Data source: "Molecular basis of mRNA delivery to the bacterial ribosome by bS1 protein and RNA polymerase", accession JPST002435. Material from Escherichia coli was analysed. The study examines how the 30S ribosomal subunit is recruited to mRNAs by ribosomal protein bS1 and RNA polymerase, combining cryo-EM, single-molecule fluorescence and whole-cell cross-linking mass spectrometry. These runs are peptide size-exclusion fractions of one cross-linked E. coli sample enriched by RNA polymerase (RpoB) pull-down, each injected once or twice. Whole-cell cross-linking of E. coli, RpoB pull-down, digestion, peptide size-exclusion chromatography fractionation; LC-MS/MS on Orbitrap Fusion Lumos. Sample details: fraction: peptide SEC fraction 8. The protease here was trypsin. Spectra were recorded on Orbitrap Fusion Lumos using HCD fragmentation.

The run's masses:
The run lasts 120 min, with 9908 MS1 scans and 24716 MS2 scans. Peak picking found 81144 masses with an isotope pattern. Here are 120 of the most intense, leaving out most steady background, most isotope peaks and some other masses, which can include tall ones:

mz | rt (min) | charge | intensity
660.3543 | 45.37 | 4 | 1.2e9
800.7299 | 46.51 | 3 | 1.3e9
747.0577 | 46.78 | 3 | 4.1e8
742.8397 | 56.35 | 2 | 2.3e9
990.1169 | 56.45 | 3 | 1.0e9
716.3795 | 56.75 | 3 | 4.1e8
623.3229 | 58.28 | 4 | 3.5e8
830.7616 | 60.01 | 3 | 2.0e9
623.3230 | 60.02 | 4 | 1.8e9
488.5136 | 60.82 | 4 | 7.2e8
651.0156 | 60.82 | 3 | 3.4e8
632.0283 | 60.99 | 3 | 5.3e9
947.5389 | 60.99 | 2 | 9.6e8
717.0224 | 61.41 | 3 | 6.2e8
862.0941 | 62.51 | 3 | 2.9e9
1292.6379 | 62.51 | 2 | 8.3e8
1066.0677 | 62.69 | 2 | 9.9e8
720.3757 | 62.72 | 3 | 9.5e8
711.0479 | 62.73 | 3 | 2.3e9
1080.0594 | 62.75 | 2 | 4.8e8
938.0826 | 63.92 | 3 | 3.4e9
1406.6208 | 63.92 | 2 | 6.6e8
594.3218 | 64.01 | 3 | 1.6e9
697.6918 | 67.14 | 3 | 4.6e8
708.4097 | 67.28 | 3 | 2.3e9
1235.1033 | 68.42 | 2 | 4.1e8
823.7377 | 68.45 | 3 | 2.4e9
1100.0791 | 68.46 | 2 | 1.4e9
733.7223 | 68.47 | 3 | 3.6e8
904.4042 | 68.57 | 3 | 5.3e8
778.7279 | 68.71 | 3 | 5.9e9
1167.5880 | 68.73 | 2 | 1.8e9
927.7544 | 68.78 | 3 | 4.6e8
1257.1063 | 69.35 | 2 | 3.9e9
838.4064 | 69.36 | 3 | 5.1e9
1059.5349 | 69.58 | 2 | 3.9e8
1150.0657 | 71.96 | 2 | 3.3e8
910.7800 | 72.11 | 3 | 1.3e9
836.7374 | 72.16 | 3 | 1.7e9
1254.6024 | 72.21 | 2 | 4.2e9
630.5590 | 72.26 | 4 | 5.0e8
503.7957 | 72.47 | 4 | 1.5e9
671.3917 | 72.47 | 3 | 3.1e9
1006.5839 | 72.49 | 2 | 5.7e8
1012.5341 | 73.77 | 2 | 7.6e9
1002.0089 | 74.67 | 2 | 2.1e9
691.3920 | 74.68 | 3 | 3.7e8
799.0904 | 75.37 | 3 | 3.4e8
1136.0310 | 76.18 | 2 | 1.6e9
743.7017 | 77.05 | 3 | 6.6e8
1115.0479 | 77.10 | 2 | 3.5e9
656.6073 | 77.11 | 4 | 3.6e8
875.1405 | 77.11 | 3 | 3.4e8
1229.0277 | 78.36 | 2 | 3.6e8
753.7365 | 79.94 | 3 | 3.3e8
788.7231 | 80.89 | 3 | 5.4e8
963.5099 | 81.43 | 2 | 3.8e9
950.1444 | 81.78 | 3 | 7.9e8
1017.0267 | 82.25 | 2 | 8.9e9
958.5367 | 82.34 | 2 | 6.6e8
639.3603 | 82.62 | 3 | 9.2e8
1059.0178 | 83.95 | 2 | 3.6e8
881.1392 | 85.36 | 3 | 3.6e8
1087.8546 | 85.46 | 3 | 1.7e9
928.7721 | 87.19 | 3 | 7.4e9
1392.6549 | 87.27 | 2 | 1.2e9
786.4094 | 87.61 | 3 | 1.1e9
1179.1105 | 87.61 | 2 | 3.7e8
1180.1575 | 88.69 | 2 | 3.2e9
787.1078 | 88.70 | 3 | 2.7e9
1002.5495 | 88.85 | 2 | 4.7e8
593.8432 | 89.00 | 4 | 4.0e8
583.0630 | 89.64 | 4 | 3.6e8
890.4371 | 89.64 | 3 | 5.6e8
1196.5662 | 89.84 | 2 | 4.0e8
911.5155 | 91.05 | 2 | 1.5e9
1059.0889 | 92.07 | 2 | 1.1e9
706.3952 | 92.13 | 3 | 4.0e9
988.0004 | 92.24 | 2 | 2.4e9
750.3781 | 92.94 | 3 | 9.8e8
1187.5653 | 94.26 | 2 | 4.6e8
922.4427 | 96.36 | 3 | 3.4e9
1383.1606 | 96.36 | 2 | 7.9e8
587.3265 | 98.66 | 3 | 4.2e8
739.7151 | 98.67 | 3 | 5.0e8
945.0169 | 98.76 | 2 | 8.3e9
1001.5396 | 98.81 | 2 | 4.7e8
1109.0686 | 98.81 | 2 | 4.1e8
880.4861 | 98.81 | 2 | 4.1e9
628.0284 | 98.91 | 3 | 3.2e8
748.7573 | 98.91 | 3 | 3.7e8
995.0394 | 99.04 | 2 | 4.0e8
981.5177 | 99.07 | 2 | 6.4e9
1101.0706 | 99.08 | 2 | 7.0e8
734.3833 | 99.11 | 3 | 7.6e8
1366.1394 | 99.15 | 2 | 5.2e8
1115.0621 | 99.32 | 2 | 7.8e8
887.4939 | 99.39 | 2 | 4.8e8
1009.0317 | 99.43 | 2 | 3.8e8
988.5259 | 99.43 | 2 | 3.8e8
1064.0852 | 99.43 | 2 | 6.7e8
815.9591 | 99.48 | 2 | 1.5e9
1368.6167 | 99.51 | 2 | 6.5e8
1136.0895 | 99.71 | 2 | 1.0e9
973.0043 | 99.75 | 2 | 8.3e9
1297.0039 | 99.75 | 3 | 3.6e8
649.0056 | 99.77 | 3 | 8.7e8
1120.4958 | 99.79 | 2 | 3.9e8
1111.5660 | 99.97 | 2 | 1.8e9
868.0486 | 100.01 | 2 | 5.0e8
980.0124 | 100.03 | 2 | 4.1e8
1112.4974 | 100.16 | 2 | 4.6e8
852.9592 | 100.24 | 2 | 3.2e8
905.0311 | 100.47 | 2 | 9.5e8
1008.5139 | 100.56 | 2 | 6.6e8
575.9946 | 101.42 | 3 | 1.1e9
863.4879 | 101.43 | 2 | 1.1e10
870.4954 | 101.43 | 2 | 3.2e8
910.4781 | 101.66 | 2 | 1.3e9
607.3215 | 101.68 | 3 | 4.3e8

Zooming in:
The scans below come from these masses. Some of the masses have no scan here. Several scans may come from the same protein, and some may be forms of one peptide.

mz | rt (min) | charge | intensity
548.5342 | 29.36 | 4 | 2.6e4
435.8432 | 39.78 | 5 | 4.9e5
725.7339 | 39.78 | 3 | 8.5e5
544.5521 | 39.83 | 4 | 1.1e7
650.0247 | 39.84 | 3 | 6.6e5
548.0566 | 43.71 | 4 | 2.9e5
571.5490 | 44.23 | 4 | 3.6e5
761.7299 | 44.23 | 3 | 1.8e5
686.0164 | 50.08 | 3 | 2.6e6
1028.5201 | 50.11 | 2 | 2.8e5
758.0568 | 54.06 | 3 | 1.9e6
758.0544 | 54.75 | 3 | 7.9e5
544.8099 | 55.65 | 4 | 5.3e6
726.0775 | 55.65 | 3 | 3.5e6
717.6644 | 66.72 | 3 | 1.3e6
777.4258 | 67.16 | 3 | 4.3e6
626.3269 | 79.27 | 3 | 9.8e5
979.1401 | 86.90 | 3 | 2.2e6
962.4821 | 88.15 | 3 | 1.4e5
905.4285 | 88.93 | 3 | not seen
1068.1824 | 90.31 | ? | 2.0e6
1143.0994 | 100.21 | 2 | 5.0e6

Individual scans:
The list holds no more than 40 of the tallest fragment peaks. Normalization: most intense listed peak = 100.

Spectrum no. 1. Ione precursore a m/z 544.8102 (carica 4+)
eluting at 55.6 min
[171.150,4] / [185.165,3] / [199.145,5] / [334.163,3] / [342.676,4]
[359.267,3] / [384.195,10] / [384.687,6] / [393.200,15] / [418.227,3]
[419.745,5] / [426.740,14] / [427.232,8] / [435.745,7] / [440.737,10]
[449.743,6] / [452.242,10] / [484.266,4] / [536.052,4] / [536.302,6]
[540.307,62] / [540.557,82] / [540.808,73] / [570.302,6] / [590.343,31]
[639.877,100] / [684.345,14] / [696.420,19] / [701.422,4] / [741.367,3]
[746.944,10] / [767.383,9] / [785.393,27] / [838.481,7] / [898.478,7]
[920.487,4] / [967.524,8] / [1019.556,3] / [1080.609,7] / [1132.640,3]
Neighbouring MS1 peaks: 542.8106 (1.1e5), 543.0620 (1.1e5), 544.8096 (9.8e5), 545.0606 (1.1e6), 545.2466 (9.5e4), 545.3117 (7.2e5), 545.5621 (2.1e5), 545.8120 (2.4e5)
Peak annotations:
m/z 359.267: y3 +VIK
m/z 701.422: y6 +NLD
m/z 838.481: y7 +H
m/z 419.745: y7++
m/z 967.524: y8 +E
m/z 484.266: y8++
m/z 1080.609: y9 +I
m/z 540.808: y9++
m/z 590.343: y10++ +V
m/z 639.877: y11++ +V
m/z 696.420: y12++ +I
m/z 746.944: y13++ +T
m/z 570.302: b5
m/z 684.345: b6 +N
m/z 342.676: b6++
m/z 785.393: b7 +T
m/z 393.200: b7++
m/z 898.478: b8 +I
m/z 449.743: b8++
m/z 334.163: b6-NH3++
m/z 767.383: b7-H2O
m/z 384.195: b7-H2O++
m/z 384.687: b7-NH3++
m/z 440.737: b8-H2O++
m/z 540.307: parent-H2O++++
m/z 540.557: parent-NH3++++
m/z 171.150: int(VV-CO)
m/z 199.145: int(VV)
Possible sequences:
1) LRDQGNTIVVIEHNLDVIK (confidence 99%)

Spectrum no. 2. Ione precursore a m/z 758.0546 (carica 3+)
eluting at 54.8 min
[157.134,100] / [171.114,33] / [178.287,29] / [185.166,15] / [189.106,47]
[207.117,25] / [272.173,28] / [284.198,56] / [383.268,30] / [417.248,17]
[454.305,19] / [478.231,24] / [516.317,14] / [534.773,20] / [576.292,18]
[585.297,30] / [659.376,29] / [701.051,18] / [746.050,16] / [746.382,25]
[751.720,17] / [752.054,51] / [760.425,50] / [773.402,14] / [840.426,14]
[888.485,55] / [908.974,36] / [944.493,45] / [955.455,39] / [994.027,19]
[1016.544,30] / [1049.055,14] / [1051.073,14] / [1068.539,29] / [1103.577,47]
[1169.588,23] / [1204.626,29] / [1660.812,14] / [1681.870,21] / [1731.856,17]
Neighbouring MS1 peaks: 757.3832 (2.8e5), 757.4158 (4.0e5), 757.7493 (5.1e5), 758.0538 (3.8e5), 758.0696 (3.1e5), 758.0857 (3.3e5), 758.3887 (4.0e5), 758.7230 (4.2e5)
Peak annotations:
m/z 417.248: y3 +ELR
m/z 516.317: y4 +V
m/z 659.376: y5 +E[Methyl]
m/z 760.425: y6 +T
m/z 888.485: y7 +Q
m/z 1016.544: y8 +Q
m/z 1103.577: y9 +S
m/z 1204.626: y10 +T
m/z 840.426: b8
m/z 955.455: b9 +D
m/z 478.231: b9++
m/z 1068.539: b10 +L
m/z 534.773: b10++
m/z 1169.588: b11 +T
m/z 585.297: b11++
m/z 576.292: b11-H2O++
m/z 752.054: parent-H2O+++
Possible sequences:
1) AGREPSLEDLTSQQTE[Methyl]VELR (confidence 90%)

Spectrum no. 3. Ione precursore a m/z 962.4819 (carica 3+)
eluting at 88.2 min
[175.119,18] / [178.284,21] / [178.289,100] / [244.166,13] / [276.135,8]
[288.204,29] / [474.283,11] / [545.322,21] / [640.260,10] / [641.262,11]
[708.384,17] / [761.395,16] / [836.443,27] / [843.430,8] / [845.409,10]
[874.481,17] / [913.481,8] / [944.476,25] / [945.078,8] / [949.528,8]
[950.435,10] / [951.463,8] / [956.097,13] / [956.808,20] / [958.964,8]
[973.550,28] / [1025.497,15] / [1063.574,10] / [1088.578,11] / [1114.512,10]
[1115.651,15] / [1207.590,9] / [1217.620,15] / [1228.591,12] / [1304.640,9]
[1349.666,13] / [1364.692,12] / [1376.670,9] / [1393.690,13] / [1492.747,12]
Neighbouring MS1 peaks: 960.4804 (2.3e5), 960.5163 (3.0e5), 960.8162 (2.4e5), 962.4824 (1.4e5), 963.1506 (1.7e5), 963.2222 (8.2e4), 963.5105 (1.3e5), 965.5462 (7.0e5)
Peak annotations:
m/z 175.119: y1 +R
m/z 288.204: y2 +I
m/z 474.283: y3 +W
m/z 545.322: y4 +A
m/z 708.384: y5 +Y
m/z 836.443: y6 +Q
m/z 949.528: y7 +I
m/z 1063.574: y8 +N
m/z 1393.690: y11 +DTN
m/z 761.395: b6
m/z 874.481: b7 +L
m/z 973.550: b8 +V
m/z 1088.578: b9 +D
m/z 1217.620: b10 +E
m/z 1364.692: b11 +F
m/z 1492.747: b12 +Q
m/z 1025.497: b17++
m/z 1376.670: y11-NH3
m/z 956.808: parent-NH3+++
m/z 276.135: int(FQ)
Possible sequences:
1) ERFTNILVDEFQDTNNIQYAWIR (confidence 99%)

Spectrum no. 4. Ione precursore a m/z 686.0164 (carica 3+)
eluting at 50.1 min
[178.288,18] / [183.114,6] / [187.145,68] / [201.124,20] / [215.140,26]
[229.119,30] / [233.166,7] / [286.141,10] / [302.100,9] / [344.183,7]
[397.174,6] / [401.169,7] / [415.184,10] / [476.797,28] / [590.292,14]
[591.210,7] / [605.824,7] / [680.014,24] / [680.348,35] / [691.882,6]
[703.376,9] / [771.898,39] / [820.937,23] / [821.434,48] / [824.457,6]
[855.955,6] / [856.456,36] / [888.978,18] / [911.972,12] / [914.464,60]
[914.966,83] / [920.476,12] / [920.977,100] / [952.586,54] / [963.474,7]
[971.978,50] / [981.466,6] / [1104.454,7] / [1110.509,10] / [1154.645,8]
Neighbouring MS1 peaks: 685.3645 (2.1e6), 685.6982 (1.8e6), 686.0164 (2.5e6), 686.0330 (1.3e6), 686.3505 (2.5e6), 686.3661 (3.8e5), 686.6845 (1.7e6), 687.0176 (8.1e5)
Peak annotations:
m/z 952.586: y8
m/z 476.797: y8++
m/z 1154.645: y10 +SD
m/z 691.882: y12++ +DL
m/z 771.898: y13++ +C[Carbamidomethyl]
m/z 821.434: y14++ +V
m/z 914.464: y16++ +GE
m/z 971.978: y17++ +D
m/z 229.119: b2 +ID
m/z 286.141: b3 +G
m/z 415.184: b4 +E
m/z 1104.454: b10
m/z 963.474: y17-NH3++
m/z 397.174: b4-H2O
m/z 201.124: a2
m/z 680.014: parent-H2O+++
m/z 302.100: int(DGE)
m/z 401.169: int(DGEV)
m/z 680.348: parent-H2O+++ 13C
m/z 914.966: y16++ 13C
Possible sequences:
1) IDGEVC[Carbamidomethyl]DLSDPPKLELQK (confidence 90%)

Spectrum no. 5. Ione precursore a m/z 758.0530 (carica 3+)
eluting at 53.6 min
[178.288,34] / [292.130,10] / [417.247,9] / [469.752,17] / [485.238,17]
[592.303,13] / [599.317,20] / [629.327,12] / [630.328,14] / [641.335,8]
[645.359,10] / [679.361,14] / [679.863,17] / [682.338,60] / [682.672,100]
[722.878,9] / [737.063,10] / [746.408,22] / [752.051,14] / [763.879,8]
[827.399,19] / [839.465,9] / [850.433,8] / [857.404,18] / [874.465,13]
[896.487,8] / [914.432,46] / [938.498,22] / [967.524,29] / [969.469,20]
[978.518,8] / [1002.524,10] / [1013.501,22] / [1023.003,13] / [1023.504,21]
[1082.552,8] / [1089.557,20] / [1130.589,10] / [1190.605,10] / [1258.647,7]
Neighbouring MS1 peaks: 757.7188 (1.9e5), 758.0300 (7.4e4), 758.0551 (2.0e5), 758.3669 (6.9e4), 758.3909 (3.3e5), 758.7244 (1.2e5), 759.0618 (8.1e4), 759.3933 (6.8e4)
Peak annotations:
m/z 641.335: y5
m/z 827.399: y7 +GE
m/z 914.432: y8 +S
m/z 1013.501: y9 +V
m/z 629.327: b5
m/z 839.465: b7 +PI
m/z 896.487: b8 +G
m/z 967.524: b9 +A
m/z 1130.589: b10 +Y
m/z 1258.647: b11 +Q
m/z 679.361: b12++ +V
m/z 722.878: b13++ +S
m/z 850.433: y8-CH4SO
m/z 292.130: int(GAY)
m/z 630.328: int(PIGAYQ)
m/z 679.863: b12++ 13C
Possible sequences:
1) ERTELPIGAYQVSGEYAM[Oxidation]IK as its M+1 isotope (confidence 15%)
2) AGREPSLE[Methyl]DLTSQQTEVELR (confidence 15%)
3) AGRE[Methyl]PSLEDLTSQQTEVELR (confidence 10%)
4) AGR[Methyl]EPSLEDLTSQQTEVELR (confidence 5%)

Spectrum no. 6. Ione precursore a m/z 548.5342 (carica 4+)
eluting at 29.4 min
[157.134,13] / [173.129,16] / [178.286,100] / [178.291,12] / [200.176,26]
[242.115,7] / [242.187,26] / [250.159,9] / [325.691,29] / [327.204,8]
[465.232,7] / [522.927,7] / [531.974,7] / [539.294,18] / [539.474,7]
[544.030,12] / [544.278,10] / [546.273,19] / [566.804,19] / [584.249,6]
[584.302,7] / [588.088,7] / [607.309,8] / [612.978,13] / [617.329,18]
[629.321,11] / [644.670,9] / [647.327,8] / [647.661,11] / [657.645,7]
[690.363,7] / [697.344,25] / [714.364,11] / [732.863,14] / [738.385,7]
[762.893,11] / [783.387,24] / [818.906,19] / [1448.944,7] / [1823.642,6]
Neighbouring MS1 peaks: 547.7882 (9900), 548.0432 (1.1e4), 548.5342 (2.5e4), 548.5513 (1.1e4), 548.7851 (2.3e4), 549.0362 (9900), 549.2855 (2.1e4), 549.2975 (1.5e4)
Peak annotations:
m/z 566.804: y11++
m/z 617.329: y12++ +T
m/z 697.344: y13++ +C[Carbamidomethyl]
m/z 465.232: y13+++
m/z 732.863: y14++ +A
m/z 783.387: y15++ +T
m/z 818.906: y16++ +A
m/z 546.273: y16+++
m/z 612.978: y18+++ +SI
m/z 242.115: b3 +GPS
m/z 544.030: parent-H2O++++
m/z 544.278: parent-NH3++++
Possible sequences:
1) GPSISIATAC[Carbamidomethyl]TSGVHNIGHAAR[Methyl] (confidence 35%)

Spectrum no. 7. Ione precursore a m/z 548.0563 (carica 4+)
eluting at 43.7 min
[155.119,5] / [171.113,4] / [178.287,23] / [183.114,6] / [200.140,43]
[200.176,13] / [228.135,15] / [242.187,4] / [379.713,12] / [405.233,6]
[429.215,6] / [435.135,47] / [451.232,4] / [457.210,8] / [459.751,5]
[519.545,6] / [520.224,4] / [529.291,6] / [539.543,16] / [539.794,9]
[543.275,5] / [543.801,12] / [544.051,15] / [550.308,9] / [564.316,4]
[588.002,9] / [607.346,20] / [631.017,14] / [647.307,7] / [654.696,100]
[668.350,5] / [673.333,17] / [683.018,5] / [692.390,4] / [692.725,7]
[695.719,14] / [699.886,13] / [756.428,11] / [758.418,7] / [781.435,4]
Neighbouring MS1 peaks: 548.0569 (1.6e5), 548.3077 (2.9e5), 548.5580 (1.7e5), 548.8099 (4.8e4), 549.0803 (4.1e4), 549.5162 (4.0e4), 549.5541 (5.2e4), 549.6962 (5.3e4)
Peak annotations:
m/z 668.350: y6
m/z 781.435: y7 +L
m/z 459.751: y8++ +H
m/z 607.346: y11++ +PVV
m/z 405.233: y11+++
m/z 699.886: y13++ +GQ
m/z 756.428: y14++ +I
m/z 550.308: y15+++ +H
m/z 588.002: y16+++ +L
m/z 631.017: y17+++ +E
m/z 654.696: y18+++ +A
m/z 692.390: y19+++ +L
m/z 519.545: y19++++
m/z 228.135: b2 +NL
m/z 200.140: a2
m/z 543.801: parent-NH3++++
m/z 171.113: int(IG)
m/z 451.232: int(AELH)
m/z 544.051: parent-NH3++++ 13C
m/z 692.725: y19+++ 13C
Possible sequences:
1) NLAELHIGQPVVHLE[Methyl]HGVGR (confidence 80%)

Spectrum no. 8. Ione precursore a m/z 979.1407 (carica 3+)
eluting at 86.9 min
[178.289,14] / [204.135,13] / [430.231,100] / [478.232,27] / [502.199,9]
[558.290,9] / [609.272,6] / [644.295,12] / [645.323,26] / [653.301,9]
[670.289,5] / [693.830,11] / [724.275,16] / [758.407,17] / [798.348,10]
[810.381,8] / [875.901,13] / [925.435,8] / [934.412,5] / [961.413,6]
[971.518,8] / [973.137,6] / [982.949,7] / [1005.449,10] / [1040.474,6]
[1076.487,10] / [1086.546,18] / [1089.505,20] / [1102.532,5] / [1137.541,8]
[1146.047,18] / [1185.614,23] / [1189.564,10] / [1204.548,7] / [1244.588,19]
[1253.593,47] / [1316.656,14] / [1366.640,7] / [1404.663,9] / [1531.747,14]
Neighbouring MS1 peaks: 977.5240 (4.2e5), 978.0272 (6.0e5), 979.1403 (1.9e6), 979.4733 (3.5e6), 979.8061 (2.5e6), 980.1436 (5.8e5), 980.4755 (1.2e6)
Peak annotations:
m/z 204.135: y2 +GK
m/z 430.231: y4 +PE
m/z 558.290: y5 +Q
m/z 645.323: y6 +S
m/z 758.407: y7 +L
m/z 971.518: y9 +NV
m/z 1086.546: y10 +D
m/z 1185.614: y11 +V
m/z 1316.656: y12 +M
m/z 1531.747: y14 +SQ
m/z 724.275: b6
m/z 934.412: b8 +PL
m/z 1005.449: b9 +A
m/z 1076.487: b10 +A
m/z 1204.548: b11 +Q
m/z 653.301: b12++ +T
m/z 1404.663: b13 +V
m/z 810.381: b15++ +SQ
m/z 875.901: b16++ +M
m/z 925.435: b17++ +V
m/z 982.949: b18++ +D
m/z 1089.505: b20++ +NV
m/z 1146.047: b21++ +L
m/z 1189.564: b22++ +S
m/z 1253.593: b23++ +Q
m/z 1366.640: b25++ +PE
m/z 644.295: b12-H2O++
m/z 693.830: b13-H2O++
m/z 1137.541: b21-NH3++
m/z 1244.588: b23-H2O++
m/z 973.137: parent-H2O+++
Possible sequences:
1) C[Carbamidomethyl]PDHDVPLAAQTVSQMVDNVLSQPEGK (confidence 95%)

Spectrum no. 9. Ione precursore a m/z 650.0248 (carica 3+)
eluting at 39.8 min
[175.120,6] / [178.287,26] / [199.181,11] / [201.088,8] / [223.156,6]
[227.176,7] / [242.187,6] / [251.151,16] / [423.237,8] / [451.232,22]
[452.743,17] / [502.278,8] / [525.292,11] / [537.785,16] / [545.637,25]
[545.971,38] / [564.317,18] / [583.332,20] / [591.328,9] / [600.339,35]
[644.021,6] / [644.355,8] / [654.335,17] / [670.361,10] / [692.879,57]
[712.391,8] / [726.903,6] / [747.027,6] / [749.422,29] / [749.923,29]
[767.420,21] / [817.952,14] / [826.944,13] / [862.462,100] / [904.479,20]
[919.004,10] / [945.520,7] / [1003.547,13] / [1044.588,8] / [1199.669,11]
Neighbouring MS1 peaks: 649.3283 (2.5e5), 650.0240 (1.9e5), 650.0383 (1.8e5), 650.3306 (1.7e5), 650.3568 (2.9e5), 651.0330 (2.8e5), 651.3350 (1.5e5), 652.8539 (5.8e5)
Peak annotations:
m/z 175.120: y1 +R
m/z 525.292: y5
m/z 654.335: y6 +E
m/z 767.420: y7 +L
m/z 904.479: y8 +H
m/z 452.743: y8++
m/z 1003.547: y9 +V
m/z 502.278: y9++
m/z 1199.669: y11 +PV
m/z 600.339: y11++
m/z 692.879: y13++ +GQ
m/z 749.422: y14++ +I
m/z 817.952: y15++ +H
m/z 545.637: y15+++
m/z 583.332: y16+++ +L
m/z 201.088: b2 +AE
m/z 451.232: b4 +LH
m/z 564.317: b5 +I
m/z 945.520: b9
m/z 1044.588: b10 +V
m/z 591.328: b11++ +H
m/z 712.391: b13++ +LE
m/z 423.237: a4
m/z 644.021: parent-H2O+++
m/z 644.355: parent-NH3+++
m/z 223.156: int(LH-CO)
m/z 251.151: int(LH)
m/z 545.971: y15+++ 13C
m/z 749.923: y14++ 13C
Possible sequences:
1) AELHIGQPVVHLEHGVGR (confidence 99%)

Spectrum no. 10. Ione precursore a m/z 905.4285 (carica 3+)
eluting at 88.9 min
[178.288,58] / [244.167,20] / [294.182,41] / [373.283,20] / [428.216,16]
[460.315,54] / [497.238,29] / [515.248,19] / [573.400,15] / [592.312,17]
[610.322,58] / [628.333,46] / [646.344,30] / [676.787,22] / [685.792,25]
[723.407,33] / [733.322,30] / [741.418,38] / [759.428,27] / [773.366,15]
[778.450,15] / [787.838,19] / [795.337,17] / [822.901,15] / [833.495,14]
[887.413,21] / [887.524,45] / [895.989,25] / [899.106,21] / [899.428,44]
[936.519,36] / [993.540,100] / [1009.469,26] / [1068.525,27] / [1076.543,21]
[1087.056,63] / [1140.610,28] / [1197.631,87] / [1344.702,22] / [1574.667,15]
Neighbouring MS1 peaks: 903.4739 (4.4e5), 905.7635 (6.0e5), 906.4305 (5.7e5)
Peak annotations:
m/z 294.182: y2 +FK
m/z 778.450: y7
m/z 936.519: y9 +GT
m/z 993.540: y10 +G
m/z 1140.610: y11 +F
m/z 1197.631: y12 +G
m/z 1344.702: y13 +F
m/z 795.337: b7
m/z 1009.469: b9 +TL
m/z 1574.667: b14
m/z 899.428: parent-H2O+++
Possible sequences:
1) QVSGMEYTLC[Carbamidomethyl]NSFGFGGTNGSLIFK (confidence 90%)

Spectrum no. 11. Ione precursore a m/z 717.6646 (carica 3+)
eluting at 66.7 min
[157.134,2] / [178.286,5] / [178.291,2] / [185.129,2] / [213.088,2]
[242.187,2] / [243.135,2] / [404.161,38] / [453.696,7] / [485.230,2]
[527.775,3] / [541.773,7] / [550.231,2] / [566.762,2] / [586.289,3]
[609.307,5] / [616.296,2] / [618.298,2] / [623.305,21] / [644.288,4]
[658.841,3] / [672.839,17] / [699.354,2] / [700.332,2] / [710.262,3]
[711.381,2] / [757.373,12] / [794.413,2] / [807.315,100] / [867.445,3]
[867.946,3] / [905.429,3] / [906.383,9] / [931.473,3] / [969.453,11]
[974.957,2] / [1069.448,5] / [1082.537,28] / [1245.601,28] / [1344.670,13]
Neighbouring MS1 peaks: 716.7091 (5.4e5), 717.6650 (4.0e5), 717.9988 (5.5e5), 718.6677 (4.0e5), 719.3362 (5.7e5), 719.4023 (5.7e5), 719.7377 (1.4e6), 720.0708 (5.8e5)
Peak annotations:
m/z 550.231: y4
m/z 710.262: y5 +C[Carbamidomethyl]
m/z 807.315: y6 +P
m/z 404.161: y6++
m/z 906.383: y7 +V
m/z 453.696: y7++
m/z 1069.448: y8 +Y
m/z 644.288: b5
m/z 757.373: b6 +L
m/z 969.453: b8 +PD
m/z 485.230: b8++
m/z 1082.537: b9 +I
m/z 541.773: b9++
m/z 1245.601: b10 +Y
m/z 623.305: b10++
m/z 1344.670: b11 +V
m/z 672.839: b11++
m/z 616.296: a5
m/z 213.088: int(PD)
Possible sequences:
1) VEMHFLPDIYVPC[Carbamidomethyl]DQC[Carbamidomethyl]K (confidence 99%)

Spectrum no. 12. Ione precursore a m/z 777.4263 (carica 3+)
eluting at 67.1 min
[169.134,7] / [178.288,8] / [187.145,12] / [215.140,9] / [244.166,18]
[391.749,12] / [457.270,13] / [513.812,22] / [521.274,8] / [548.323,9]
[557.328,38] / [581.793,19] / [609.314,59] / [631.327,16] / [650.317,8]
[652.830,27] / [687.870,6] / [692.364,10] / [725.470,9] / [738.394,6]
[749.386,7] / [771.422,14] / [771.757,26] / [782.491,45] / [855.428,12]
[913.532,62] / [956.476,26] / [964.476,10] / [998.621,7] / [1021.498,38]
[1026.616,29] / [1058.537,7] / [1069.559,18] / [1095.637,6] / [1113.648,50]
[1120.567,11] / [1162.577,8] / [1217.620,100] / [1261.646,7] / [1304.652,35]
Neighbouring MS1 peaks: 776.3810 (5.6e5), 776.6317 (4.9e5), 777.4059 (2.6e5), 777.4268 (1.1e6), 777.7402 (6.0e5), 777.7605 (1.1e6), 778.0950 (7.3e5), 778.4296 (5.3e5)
Peak annotations:
m/z 521.274: y4
m/z 650.317: y5 +E
m/z 749.386: y6 +V
m/z 964.476: y8 +NT
m/z 1021.498: y9 +G
m/z 1120.567: y10 +V
m/z 1217.620: y11 +P
m/z 609.314: y11++
m/z 1304.652: y12 +S
m/z 652.830: y12++
m/z 725.470: b7
m/z 782.491: b8 +G
m/z 391.749: b8++
m/z 913.532: b9 +M
m/z 457.270: b9++
m/z 1026.616: b10 +L
m/z 513.812: b10++
m/z 1113.648: b11 +S
m/z 557.328: b11++
m/z 1095.637: b11-H2O
m/z 548.323: b11-H2O++
m/z 998.621: a10
m/z 771.422: parent-H2O+++
m/z 771.757: parent-NH3+++
Possible sequences:
1) RVVVTGLGMLSPVGNTVESTWK (confidence 99%)
Probably co-isolated: TLLNDKGYQEVITYSFVDPK/3 at m/z 777.40, with b2 215.140, y2 244.166, y6 692.364, y7 855.428, y8 956.476, y9 1069.559, b10 1162.577, b11 1261.646

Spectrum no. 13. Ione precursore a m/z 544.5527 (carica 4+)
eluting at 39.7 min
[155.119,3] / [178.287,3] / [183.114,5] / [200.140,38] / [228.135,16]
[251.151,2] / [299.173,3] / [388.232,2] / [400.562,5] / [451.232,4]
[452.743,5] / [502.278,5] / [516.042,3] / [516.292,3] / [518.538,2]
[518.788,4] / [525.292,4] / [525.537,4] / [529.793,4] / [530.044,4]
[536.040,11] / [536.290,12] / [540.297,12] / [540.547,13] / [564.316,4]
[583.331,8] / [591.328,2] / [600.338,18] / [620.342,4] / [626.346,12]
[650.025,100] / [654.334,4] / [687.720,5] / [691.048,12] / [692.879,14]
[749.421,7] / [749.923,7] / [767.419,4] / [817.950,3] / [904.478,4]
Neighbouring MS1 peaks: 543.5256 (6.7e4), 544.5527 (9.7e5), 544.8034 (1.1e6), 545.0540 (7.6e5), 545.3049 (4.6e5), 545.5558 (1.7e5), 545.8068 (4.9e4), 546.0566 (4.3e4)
Compared with scan 9, the neutral mass is about 227.13 Da heavier. The two peak together, so the shorter may have broken off the longer in the ion source. The peaks in common include that scan's y8, y8++, y9++, y11++, y13++, y14++, y15++ and y16+++.
Peak annotations:
m/z 388.232: y4
m/z 525.292: y5 +H
m/z 654.334: y6 +E
m/z 767.419: y7 +L
m/z 904.478: y8 +H
m/z 452.743: y8++
m/z 502.278: y9++ +V
m/z 600.338: y11++ +PV
m/z 400.562: y11+++
m/z 692.879: y13++ +GQ
m/z 749.421: y14++ +I
m/z 817.950: y15++ +H
m/z 583.331: y16+++ +L
m/z 626.346: y17+++ +E
m/z 650.025: y18+++ +A
m/z 687.720: y19+++ +L
m/z 516.042: y19++++
m/z 228.135: b2 +NL
m/z 299.173: b3 +A
m/z 591.328: y11-H2O++
m/z 200.140: a2
m/z 540.297: parent-NH3++++
m/z 251.151: int(LH)
m/z 451.232: int(AELH)
m/z 516.292: y19++++ 13C
m/z 540.547: parent-NH3++++ 13C
m/z 749.923: y14++ 13C
Possible sequences:
1) NLAELHIGQPVVHLEHGVGR (confidence 99%)

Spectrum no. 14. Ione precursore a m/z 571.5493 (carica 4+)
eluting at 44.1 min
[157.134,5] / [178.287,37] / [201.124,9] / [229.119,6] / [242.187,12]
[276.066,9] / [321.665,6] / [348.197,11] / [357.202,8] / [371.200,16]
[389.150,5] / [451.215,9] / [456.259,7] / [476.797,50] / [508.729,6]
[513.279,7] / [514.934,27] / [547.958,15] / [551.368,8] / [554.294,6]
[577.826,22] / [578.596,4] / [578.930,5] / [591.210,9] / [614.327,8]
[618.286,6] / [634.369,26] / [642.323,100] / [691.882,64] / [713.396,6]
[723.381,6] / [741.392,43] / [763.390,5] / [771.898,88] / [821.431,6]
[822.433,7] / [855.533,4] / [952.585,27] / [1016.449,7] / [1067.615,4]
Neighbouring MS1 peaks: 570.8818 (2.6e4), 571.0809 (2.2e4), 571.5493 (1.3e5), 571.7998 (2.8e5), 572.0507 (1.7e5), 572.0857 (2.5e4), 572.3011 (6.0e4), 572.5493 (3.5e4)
Compared with scan 4, the neutral mass is about 227.14 Da heavier. Shared peaks include that scan's y8, y8++, y12++, y13++ and y14++. Moved by the same mass: scan 4's b2 to 456.259 (b4 here), b3 to 513.279 (b5 here), b4 to 642.323 (b6 here).
Peak annotations:
m/z 855.533: y7
m/z 952.585: y8 +P
m/z 476.797: y8++
m/z 1067.615: y9 +D
m/z 577.826: y10++ +S
m/z 634.369: y11++ +L
m/z 691.882: y12++ +D
m/z 771.898: y13++ +C[Carbamidomethyl]
m/z 514.934: y13+++
m/z 821.431: y14++ +V
m/z 547.958: y14+++
m/z 456.259: b4
m/z 513.279: b5 +G
m/z 642.323: b6 +E
m/z 321.665: b6++
m/z 741.392: b7 +V
m/z 371.200: b7++
m/z 451.215: b8++ +C[Carbamidomethyl]
m/z 1016.449: b9 +D
m/z 508.729: b9++
m/z 763.390: y13-NH3++
m/z 723.381: b7-H2O
m/z 614.327: a6
m/z 713.396: a7
m/z 201.124: int(LS)
m/z 229.119: int(ID)
m/z 242.187: int(KL)
m/z 276.066: int(C[Carbamidomethyl]D)
m/z 389.150: int(EVC[Carbamidomethyl])
Possible sequences:
1) ARIDGEVC[Carbamidomethyl]DLSDPPKLELQK (confidence 99%)

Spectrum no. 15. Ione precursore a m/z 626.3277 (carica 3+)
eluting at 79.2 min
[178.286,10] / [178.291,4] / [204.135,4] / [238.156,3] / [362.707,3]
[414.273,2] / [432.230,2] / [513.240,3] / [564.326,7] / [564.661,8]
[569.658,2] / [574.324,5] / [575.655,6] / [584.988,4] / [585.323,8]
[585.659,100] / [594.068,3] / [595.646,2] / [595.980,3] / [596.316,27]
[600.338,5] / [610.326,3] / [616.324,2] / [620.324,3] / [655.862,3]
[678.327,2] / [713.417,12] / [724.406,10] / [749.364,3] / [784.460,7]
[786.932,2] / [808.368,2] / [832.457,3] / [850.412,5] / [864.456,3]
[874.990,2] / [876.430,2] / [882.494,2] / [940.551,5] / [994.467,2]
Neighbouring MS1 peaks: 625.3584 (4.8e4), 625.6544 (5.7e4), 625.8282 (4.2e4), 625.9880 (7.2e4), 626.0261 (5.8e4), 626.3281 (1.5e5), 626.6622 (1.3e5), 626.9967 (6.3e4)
Peak annotations:
m/z 414.273: y4
m/z 600.338: y6 +AD
m/z 713.417: y7 +I
m/z 784.460: y8 +A
m/z 940.551: y10 +GV
m/z 994.467: b9
Possible sequences:
1) NAEFLQAYGVAIADGPLK (confidence 85%)

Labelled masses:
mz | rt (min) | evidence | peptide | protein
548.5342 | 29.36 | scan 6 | GPSISIATAC[Carbamidomethyl]TSGVHNIGHAAR[Methyl] (only a guess) | fabF, if the peptide is right
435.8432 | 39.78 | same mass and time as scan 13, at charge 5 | NLAELHIGQPVVHLEHGVGR | mfd
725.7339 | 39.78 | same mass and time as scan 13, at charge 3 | NLAELHIGQPVVHLEHGVGR | mfd
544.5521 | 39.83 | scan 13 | NLAELHIGQPVVHLEHGVGR | mfd
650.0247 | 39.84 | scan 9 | AELHIGQPVVHLEHGVGR | mfd
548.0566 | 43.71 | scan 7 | NLAELHIGQPVVHLE[Methyl]HGVGR (uncertain) | mfd, if the peptide is right
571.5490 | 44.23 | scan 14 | ARIDGEVC[Carbamidomethyl]DLSDPPKLELQK | uvrA
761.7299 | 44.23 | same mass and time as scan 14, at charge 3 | ARIDGEVC[Carbamidomethyl]DLSDPPKLELQK | uvrA
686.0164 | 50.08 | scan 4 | IDGEVC[Carbamidomethyl]DLSDPPKLELQK | uvrA
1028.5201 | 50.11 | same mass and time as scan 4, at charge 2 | IDGEVC[Carbamidomethyl]DLSDPPKLELQK | uvrA
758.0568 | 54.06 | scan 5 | ERTELPIGAYQVSGEYAM[Oxidation]IK as its M+1 isotope (only a guess) | hemB, if the peptide is right
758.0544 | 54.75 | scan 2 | AGREPSLEDLTSQQTE[Methyl]VELR | mfd
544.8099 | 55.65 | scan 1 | LRDQGNTIVVIEHNLDVIK | uvrA
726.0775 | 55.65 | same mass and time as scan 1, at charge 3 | LRDQGNTIVVIEHNLDVIK | uvrA
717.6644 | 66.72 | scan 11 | VEMHFLPDIYVPC[Carbamidomethyl]DQC[Carbamidomethyl]K | uvrA
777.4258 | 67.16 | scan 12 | RVVVTGLGMLSPVGNTVESTWK | fabF
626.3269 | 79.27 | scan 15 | NAEFLQAYGVAIADGPLK | tpx
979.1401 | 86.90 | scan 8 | C[Carbamidomethyl]PDHDVPLAAQTVSQMVDNVLSQPEGK | uvrA
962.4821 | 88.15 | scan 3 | ERFTNILVDEFQDTNNIQYAWIR | uvrD
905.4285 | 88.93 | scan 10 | QVSGMEYTLC[Carbamidomethyl]NSFGFGGTNGSLIFK | fabF
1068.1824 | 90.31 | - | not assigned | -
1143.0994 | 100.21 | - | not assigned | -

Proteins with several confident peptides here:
- Scans 1, 4, 8, 11 and 14: 5 peptides of UvrABC system protein A (uvrA, Q8X5U9). These scans cover residues 120-146, 177-196, 751-767 and 878-896 of its 940 residues.
- Scans 2, 9 and 13: 3 peptides of Transcription-repair-coupling factor (mfd, P30958). These scans cover residues 473-492 and 988-1007 of its 1148 residues. Scan 7 may belong here too.
- Scans 10 and 12: 2 peptides of 3-oxoacyl-[acyl-carrier-protein] synthase 2 (fabF, P0AAI7). These scans cover residues 5-26 and 387-411 of its 413 residues. Scan 6 may belong here too.